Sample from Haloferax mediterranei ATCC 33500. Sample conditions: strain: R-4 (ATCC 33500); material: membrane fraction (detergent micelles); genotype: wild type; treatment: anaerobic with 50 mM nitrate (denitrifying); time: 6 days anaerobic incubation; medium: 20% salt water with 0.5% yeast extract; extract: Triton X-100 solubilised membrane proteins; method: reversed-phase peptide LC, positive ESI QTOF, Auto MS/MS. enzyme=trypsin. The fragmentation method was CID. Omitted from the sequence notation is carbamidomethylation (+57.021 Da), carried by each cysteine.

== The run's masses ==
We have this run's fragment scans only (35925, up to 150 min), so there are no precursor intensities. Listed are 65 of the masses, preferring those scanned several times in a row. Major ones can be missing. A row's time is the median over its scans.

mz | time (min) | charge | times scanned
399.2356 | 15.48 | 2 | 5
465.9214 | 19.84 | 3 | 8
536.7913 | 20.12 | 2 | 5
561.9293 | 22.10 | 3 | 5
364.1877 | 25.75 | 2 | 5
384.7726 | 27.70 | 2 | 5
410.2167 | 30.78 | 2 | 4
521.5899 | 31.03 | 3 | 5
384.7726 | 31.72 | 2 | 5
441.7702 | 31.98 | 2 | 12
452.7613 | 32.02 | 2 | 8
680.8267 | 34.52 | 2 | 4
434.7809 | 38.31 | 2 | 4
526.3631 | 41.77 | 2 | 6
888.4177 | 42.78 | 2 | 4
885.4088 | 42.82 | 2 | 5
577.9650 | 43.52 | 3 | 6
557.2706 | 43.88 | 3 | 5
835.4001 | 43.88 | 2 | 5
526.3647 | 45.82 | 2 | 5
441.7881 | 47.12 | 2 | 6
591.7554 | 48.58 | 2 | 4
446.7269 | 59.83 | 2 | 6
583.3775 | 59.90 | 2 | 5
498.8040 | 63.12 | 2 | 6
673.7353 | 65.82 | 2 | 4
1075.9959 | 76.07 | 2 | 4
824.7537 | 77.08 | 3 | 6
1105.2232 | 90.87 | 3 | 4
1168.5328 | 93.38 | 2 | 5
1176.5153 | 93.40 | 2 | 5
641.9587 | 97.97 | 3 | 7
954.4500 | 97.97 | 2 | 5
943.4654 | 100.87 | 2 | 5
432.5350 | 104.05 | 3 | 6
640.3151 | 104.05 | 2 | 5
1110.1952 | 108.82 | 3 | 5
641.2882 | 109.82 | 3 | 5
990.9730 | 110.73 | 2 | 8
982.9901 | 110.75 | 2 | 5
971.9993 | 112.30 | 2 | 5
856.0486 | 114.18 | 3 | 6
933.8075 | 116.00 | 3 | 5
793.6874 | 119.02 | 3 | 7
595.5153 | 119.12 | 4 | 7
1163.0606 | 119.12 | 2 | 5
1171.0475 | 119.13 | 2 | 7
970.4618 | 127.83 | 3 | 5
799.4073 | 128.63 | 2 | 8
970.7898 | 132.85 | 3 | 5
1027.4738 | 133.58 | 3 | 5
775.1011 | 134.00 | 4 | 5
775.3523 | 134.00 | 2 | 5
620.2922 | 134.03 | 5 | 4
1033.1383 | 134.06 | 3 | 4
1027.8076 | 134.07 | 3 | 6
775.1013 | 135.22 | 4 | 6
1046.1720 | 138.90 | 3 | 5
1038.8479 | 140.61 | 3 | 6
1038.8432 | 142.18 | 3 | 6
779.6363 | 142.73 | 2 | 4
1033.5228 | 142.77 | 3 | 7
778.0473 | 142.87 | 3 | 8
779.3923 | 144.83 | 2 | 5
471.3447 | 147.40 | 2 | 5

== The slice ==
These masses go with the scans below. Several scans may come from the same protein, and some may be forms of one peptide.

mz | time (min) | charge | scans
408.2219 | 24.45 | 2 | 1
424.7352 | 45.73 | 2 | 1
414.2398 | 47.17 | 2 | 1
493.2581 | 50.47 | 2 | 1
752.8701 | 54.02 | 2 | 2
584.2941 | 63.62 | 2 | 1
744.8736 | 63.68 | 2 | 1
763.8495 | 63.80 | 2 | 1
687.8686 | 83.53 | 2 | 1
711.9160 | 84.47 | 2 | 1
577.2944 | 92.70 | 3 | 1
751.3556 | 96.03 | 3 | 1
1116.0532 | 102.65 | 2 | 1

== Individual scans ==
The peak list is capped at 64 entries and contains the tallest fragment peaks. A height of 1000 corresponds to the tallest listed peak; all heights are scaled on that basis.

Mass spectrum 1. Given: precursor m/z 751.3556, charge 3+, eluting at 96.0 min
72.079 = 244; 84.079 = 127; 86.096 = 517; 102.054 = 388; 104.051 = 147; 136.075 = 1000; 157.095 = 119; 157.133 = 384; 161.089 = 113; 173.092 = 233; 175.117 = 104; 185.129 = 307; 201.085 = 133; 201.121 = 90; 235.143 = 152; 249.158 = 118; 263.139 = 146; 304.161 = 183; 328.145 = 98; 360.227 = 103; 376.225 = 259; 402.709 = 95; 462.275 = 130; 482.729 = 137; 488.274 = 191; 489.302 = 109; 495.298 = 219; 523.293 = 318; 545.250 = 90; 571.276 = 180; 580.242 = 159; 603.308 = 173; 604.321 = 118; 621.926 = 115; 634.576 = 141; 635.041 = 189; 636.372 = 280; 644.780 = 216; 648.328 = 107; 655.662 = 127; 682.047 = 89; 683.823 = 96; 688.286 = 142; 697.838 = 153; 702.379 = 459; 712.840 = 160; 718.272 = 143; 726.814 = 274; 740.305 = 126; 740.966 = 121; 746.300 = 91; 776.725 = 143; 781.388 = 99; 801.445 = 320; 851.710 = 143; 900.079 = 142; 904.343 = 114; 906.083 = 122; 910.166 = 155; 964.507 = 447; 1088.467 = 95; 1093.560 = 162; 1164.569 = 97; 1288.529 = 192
Ranked matches:
* AIADAESETEAAEYVVDAIER (0.99)
Matched peaks: 72.079 (immonium V); 86.096 (immonium L/I); 102.054 (immonium E); 136.075 (immonium Y); 157.133 (a2); 173.092 (internal-AE-CO); 175.117 (y1); 185.129 (b2); 201.085 (internal-AE); 235.143 (internal-YV-CO); 263.139 (internal-YV); 304.161 (y2); 488.274 (y4); 571.276 (b6); 603.308 (y5); 702.379 (y6); 801.445 (y7); 964.507 (y8); 1088.467 (b11); 1093.560 (y9); 1164.569 (y10); 1288.529 (b13)

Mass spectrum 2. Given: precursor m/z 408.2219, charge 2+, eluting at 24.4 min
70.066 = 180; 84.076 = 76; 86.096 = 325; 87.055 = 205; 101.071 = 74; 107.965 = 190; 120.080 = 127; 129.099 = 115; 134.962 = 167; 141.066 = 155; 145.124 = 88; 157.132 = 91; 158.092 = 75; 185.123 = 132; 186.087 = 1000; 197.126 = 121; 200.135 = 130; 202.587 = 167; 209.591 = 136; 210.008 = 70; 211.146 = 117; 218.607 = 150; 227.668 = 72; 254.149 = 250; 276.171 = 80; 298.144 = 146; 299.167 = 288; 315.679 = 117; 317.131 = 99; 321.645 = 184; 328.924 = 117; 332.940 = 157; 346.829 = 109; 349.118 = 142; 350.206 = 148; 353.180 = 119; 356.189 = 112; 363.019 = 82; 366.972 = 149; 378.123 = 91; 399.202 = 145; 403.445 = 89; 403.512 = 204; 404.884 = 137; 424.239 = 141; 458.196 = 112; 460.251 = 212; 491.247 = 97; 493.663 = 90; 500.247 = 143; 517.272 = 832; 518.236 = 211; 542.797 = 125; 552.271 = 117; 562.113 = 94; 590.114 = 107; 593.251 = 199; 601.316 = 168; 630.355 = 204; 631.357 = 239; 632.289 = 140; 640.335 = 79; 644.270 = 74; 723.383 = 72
Ranked matches:
* ANIGGLDR (0.85)
Matched peaks: 86.096 (immonium L/I); 87.055 (immonium N); 158.092 (a2); 186.087 (b2); 299.167 (b3); 315.679 (y6²⁺); 356.189 (b4); 460.251 (y4); 500.247 (y5-NH3); 517.272 (y5); 630.355 (y6)

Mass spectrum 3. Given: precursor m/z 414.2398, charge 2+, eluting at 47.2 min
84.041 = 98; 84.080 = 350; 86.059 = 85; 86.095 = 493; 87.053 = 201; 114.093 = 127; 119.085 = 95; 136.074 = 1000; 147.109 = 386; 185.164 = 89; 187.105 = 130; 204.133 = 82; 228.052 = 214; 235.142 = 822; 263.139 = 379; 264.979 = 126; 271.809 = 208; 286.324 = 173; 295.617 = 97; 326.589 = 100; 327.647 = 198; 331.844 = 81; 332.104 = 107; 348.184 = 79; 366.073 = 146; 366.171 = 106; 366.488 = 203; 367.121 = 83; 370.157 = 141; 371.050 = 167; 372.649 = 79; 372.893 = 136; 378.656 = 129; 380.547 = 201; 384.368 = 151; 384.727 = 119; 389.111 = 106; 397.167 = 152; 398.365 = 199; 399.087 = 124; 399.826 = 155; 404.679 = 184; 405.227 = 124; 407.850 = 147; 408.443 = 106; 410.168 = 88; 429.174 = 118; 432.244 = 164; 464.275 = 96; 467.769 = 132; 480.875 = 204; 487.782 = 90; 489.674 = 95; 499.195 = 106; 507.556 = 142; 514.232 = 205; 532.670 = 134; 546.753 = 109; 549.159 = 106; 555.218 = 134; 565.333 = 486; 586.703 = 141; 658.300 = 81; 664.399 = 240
Ranked matches:
* YVTFIGK (0.85)
Matched peaks: 84.080 (immonium K-NH3); 86.095 (immonium L/I); 136.074 (immonium Y); 187.105 (y2-NH3); 204.133 (y2); 235.142 (a2); 263.139 (b2); 405.227 (precursor-H2O²⁺); 565.333 (y5); 664.399 (y6)

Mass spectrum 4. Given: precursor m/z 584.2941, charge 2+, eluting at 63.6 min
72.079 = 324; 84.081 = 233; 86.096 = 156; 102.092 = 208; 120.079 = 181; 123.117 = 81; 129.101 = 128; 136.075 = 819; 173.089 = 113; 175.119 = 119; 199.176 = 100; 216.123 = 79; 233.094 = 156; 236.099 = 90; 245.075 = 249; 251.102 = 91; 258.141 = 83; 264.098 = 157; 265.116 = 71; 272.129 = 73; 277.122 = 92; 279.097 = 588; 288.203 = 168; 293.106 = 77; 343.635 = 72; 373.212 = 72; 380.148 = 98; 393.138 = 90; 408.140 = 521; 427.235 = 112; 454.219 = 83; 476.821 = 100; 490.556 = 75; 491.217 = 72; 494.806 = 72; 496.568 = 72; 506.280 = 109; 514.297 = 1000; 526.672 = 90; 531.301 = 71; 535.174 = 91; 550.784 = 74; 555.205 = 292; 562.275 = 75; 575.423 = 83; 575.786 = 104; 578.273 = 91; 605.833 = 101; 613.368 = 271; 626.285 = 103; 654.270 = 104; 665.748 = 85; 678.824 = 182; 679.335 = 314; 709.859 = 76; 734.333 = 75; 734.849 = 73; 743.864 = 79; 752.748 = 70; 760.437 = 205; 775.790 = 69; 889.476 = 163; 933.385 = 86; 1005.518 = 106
Ranked matches:
* YDEFVPELR (0.90)
Matched peaks: 72.079 (immonium V); 86.096 (immonium L/I); 120.079 (immonium F); 136.075 (immonium Y); 175.119 (y1); 245.075 (internal-DE); 251.102 (a2); 279.097 (b2); 288.203 (y2); 380.148 (a3); 408.140 (b3); 514.297 (y4); 555.205 (b4); 613.368 (y5); 626.285 (a5); 654.270 (b5); 760.437 (y6); 889.476 (y7)

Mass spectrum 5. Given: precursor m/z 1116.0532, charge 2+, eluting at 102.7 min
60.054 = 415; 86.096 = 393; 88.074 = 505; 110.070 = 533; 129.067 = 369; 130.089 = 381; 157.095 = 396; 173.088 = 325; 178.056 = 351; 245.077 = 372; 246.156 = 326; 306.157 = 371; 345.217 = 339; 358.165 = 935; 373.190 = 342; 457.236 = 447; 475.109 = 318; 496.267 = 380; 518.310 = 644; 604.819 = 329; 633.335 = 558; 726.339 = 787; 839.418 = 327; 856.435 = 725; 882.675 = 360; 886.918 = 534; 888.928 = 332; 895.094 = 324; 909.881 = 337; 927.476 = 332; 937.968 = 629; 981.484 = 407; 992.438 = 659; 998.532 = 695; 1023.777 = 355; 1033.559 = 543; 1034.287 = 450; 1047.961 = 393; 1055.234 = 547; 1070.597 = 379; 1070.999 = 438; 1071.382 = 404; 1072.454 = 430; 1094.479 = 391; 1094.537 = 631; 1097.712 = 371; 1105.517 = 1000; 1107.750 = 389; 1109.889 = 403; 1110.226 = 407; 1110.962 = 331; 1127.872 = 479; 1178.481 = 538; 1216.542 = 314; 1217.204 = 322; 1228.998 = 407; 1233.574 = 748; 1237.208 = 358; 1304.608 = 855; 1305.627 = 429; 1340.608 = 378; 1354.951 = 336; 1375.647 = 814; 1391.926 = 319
Ranked matches:
* DEIVDK(carb)LAAQIDEDDLVMR (0.90)
Matched peaks: 86.096 (immonium L/I); 245.077 (b2); 306.157 (y2); 358.165 (b3); 457.236 (b4); 518.310 (y4); 633.335 (y5); 726.339 (b6-NH3); 839.418 (b7-NH3); 856.435 (b7); 927.476 (b8); 981.484 (b9-NH3); 992.438 (y8); 998.532 (b9); 1105.517 (y9); 1216.542 (y10-NH3); 1233.574 (y10); 1304.608 (y11); 1375.647 (y12)

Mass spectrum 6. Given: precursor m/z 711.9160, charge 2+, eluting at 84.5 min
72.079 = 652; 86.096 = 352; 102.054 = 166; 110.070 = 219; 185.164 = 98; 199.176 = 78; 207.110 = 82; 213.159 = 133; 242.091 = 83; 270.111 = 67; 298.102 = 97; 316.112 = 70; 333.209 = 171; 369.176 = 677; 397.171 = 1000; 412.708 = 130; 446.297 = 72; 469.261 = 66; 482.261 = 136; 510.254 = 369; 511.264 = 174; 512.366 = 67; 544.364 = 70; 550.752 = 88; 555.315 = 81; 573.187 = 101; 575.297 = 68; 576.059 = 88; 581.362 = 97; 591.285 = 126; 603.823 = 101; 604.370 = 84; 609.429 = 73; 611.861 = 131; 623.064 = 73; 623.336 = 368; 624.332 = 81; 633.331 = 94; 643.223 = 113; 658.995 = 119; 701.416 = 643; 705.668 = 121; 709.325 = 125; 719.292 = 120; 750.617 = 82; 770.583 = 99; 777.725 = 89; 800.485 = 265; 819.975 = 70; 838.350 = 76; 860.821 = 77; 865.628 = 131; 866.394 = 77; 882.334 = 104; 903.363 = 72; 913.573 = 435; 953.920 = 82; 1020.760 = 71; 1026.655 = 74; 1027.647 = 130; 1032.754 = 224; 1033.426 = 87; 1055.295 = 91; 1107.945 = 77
Ranked matches:
* (pyro)-QADVIIVPGTIVSK (0.99)
Matched peaks: 72.079 (immonium V); 86.096 (immonium L/I); 185.164 (internal-VI-CO); 213.159 (internal-VI); 270.111 (a3); 298.102 (b3); 333.209 (y3); 369.176 (a4); 397.171 (b4); 446.297 (y4); 482.261 (a5); 510.254 (b5); 555.315 (internal-PGTIVS); 604.370 (y6); 623.336 (b6); 701.416 (y7); 800.485 (y8); 913.573 (y9); 1026.655 (y10)

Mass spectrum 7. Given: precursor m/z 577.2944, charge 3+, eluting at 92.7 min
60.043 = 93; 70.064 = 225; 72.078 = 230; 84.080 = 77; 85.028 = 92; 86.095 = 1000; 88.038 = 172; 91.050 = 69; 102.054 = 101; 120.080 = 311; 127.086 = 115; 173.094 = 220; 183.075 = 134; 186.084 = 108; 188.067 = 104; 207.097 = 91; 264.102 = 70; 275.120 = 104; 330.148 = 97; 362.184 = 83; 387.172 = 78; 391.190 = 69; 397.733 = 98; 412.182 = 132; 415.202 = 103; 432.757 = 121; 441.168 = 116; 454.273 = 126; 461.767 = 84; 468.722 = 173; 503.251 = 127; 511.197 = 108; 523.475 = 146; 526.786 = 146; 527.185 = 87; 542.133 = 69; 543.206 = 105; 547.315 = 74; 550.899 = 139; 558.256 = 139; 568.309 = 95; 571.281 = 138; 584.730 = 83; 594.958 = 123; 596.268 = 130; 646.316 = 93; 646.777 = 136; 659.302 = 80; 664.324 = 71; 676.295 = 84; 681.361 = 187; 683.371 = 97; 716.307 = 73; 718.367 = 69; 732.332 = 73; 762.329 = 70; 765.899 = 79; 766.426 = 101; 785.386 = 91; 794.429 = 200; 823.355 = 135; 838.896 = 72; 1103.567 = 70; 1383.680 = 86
Ranked matches: unidentified

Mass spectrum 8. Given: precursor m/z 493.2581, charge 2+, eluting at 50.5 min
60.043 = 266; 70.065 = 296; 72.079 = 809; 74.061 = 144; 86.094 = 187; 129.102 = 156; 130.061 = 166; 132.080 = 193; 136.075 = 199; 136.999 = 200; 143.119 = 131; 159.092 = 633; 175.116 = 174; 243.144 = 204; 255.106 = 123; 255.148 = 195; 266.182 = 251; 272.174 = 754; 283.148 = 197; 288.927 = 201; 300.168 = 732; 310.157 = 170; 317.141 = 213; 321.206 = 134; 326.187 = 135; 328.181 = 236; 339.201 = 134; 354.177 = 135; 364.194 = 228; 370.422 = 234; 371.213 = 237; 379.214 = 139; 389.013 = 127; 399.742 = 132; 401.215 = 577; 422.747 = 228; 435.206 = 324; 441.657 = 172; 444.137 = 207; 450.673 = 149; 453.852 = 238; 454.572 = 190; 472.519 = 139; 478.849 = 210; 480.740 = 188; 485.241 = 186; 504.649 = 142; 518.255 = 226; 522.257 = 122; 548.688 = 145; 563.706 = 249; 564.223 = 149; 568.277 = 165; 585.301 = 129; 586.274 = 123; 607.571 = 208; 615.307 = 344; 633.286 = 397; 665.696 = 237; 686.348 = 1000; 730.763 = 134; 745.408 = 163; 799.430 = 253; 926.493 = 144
Ranked matches:
* WLAVDPER (0.95)
Matched peaks: 70.065 (immonium P); 72.079 (immonium V); 86.094 (immonium L/I); 159.092 (immonium W); 175.116 (y1); 272.174 (a2); 300.168 (b2); 371.213 (b3); 401.215 (y3); 585.301 (b5); 615.307 (y5); 686.348 (y6); 799.430 (y7)

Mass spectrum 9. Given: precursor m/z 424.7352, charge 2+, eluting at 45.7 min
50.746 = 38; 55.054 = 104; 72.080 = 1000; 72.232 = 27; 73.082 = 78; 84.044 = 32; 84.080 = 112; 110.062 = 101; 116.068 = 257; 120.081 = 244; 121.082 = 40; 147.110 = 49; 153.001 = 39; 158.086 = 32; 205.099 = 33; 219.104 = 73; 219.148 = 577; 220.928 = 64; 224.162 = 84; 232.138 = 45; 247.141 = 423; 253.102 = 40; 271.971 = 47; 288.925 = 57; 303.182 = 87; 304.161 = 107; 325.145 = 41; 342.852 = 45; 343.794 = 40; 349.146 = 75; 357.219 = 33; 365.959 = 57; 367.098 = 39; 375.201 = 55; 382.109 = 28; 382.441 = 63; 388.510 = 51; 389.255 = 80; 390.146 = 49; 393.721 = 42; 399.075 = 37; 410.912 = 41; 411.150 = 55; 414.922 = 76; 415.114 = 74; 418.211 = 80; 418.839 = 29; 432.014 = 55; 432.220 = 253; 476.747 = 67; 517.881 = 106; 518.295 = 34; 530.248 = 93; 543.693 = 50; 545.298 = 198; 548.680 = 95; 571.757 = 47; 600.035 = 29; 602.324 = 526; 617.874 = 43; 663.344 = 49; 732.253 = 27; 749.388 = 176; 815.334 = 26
Ranked matches:
* VFGLEAGR (0.99)
Matched peaks: 72.080 (immonium V); 73.082 (immonium V M+1); 84.044 (immonium E-H2O); 120.081 (immonium F); 219.148 (a2); 232.138 (y2); 247.141 (b2); 303.182 (y3); 304.161 (b3); 375.201 (y7²⁺); 432.220 (y4); 545.298 (y5); 602.324 (y6); 749.388 (y7)

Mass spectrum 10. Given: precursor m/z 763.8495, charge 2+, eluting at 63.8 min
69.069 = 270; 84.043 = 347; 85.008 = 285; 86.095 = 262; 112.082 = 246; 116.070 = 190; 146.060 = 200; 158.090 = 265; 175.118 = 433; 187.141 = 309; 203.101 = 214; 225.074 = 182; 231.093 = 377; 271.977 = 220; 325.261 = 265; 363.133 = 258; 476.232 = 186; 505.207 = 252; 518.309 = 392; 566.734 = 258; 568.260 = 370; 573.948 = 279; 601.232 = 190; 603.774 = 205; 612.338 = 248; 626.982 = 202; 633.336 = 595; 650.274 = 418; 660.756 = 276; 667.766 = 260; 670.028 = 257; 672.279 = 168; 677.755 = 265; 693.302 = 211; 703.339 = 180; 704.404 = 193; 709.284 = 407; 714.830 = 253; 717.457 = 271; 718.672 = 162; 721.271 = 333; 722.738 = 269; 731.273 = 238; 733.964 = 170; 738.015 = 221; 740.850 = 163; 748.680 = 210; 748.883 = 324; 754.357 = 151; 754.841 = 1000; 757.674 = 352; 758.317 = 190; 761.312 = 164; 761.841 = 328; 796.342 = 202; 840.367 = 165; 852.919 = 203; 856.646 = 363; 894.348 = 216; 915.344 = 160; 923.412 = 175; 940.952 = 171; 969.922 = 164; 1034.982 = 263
Ranked matches: no confident match

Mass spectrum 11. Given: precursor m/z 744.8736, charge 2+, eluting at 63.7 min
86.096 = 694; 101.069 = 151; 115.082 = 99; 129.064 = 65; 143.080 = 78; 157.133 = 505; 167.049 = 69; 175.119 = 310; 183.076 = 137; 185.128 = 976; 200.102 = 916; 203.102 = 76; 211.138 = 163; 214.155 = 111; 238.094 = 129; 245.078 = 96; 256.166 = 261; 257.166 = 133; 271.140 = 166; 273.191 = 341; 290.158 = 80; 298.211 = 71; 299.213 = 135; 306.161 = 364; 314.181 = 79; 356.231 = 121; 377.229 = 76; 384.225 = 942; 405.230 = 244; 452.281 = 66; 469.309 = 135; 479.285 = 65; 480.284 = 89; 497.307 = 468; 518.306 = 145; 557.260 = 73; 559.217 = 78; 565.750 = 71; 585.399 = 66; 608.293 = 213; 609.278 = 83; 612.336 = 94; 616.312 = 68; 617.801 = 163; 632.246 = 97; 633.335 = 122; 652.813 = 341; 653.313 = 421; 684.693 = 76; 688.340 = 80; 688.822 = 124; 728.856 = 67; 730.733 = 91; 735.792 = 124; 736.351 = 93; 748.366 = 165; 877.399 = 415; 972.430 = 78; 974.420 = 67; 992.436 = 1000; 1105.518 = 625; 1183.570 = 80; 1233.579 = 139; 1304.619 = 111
Relative to scan 5, this peptide measures about 742.36 Da lighter. Shared peaks include that scan's y2, y4, y5, y8, y9, y10 and y11. Shifted by that mass: that scan's b9 to 256.166 (b3 here).
Ranked matches:
* LAAQIDEDDLVMR (0.99)
Matched peaks: 86.096 (immonium L/I); 101.069 (immonium Q); 143.080 (internal-AA); 157.133 (a2); 175.119 (y1); 185.128 (b2); 200.102 (internal-AQ); 245.078 (internal-DE); 256.166 (b3); 271.140 (internal-AAQ); 306.161 (y2); 356.231 (a4); 384.225 (b4); 405.230 (y3); 480.284 (b5-NH3); 497.307 (b5); 518.306 (y4); 608.293 (y10-H2O²⁺); 612.336 (b6); 616.312 (y5-NH3); 633.335 (y5); 652.813 (y11²⁺); 653.313 (y11²⁺ M+1); 688.340 (y12²⁺); 736.351 (precursor-NH3²⁺); 748.366 (y6); 877.399 (y7); 974.420 (y8-H2O); 992.436 (y8); 1105.518 (y9); 1183.570 (b11); 1233.579 (y10); 1304.619 (y11)

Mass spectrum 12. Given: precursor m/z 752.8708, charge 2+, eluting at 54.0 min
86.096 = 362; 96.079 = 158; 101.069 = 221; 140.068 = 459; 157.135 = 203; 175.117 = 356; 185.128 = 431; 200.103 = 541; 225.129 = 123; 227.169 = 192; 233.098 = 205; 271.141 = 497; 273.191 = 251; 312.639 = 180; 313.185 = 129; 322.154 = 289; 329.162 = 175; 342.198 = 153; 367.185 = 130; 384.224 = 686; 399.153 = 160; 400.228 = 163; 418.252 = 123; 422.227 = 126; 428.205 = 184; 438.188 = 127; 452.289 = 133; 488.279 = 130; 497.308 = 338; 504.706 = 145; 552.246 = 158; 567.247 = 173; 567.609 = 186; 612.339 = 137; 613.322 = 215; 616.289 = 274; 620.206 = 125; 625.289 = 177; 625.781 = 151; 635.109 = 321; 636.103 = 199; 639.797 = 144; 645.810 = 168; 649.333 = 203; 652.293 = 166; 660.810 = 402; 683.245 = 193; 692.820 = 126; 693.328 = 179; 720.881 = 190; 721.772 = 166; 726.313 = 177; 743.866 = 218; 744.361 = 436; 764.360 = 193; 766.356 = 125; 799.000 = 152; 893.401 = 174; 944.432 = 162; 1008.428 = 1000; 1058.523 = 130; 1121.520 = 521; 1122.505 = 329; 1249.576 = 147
Relative to scan 11, the neutral mass is about 15.99 Da heavier. The peaks in common include scan 11's b2, b4, b5, b6 and y1. Shifted by that mass: scan 11's y2 to 322.154, y5 to 649.333, y6 to 764.360, y7 to 893.401, y8 to 1008.428.
Ranked matches:
* LAAQIDEDDLVM(ox)R (0.99)
Matched peaks: 86.096 (immonium L/I); 101.069 (immonium Q); 157.135 (a2); 175.117 (y1); 185.128 (b2); 200.103 (internal-AQ); 271.141 (internal-AAQ); 313.185 (internal-AQI); 322.154 (y2); 384.224 (b4); 497.308 (b5); 612.339 (b6); 616.289 (y10-H2O²⁺); 625.289 (y10²⁺); 649.333 (y5); 652.293 (y11-NH3²⁺); 660.810 (y11²⁺); 743.866 (precursor-H2O²⁺); 744.361 (precursor-NH3²⁺); 764.360 (y6); 893.401 (y7); 944.432 (y8-CH4SO); 1008.428 (y8); 1121.520 (y9); 1249.576 (y10)

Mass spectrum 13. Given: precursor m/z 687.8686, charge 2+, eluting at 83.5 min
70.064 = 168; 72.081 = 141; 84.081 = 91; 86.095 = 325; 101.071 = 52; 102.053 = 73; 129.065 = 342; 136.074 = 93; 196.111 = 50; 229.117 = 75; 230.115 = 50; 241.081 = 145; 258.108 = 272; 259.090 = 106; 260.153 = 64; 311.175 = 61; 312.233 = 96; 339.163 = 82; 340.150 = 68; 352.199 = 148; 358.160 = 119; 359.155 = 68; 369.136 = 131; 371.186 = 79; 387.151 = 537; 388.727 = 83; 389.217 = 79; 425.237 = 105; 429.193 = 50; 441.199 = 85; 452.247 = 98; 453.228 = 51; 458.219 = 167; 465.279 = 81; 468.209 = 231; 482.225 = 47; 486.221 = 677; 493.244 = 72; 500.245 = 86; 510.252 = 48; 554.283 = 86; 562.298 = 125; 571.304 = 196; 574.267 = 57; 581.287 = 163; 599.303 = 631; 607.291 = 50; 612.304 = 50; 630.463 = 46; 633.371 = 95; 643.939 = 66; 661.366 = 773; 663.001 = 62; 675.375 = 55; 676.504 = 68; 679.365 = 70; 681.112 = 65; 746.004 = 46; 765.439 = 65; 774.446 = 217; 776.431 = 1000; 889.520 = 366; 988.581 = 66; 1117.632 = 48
Ranked matches:
* GAEEVIPVDIHVP (0.99)
Matched peaks: 70.064 (immonium P); 72.081 (immonium V); 86.095 (immonium L/I); 101.071 (a2); 129.065 (b2); 229.117 (internal-EV); 230.115 (a3); 241.081 (internal-EE-H2O); 258.108 (b3); 259.090 (internal-EE); 340.150 (internal-EEV-H2O); 352.199 (y3); 358.160 (internal-EEV); 359.155 (a4); 369.136 (b4-H2O); 387.151 (b4); 425.237 (internal-IPVD); 465.279 (y4); 468.209 (b5-H2O); 486.221 (b5); 562.298 (y5-H2O); 571.304 (a6); 581.287 (b6-H2O); 599.303 (b6); 661.366 (y6-H2O); 679.365 (y6); 776.431 (y7); 889.520 (y8); 988.581 (y9); 1117.632 (y10)

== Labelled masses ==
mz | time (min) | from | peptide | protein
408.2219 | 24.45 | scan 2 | ANIGGLDR | C4-dicarboxylate ABC transporter permease (I3R8T0)
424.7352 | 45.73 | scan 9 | VFGLEAGR | C4-dicarboxylate ABC transporter permease (I3R8T0)
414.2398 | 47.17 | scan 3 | YVTFIGK | C4-dicarboxylate ABC transporter permease (I3R8T0)
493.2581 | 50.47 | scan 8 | WLAVDPER | C4-dicarboxylate ABC transporter permease (I3R8T0)
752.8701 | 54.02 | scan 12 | LAAQIDEDDLVM(ox)R | nuoB
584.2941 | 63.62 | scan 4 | YDEFVPELR | Uncharacterized protein (I3R6D8)
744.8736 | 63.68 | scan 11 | LAAQIDEDDLVMR | nuoB
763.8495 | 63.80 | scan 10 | not assigned | -
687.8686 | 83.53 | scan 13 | GAEEVIPVDIHVP | nuoB
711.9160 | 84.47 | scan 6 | (pyro)-QADVIIVPGTIVSK | nuoB
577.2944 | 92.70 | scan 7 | not assigned | -
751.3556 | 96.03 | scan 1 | AIADAESETEAAEYVVDAIER | Uncharacterized protein (I3R6D8)
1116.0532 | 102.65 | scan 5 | DEIVDK(carb)LAAQIDEDDLVMR | nuoB

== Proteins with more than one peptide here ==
- Scans 1 and 4: 2 peptides of Uncharacterized protein (HFX_2107, I3R6D8). These scans cover residues 43-63 and 71-79 of its 130 residues.
- Scans 2, 3, 8 and 9: 4 peptides of C4-dicarboxylate ABC transporter permease (HFX_2976, I3R8T0). These scans cover residues 181-188, 221-228, 480-487 and 650-656 of its 945 residues.
- Scans 5, 6, 11, 12 and 13: 4 peptides of NADH dehydrogenase (nuoB, I3R385). These scans cover residues 99-112, 152-164 and 208-226 of its 233 residues.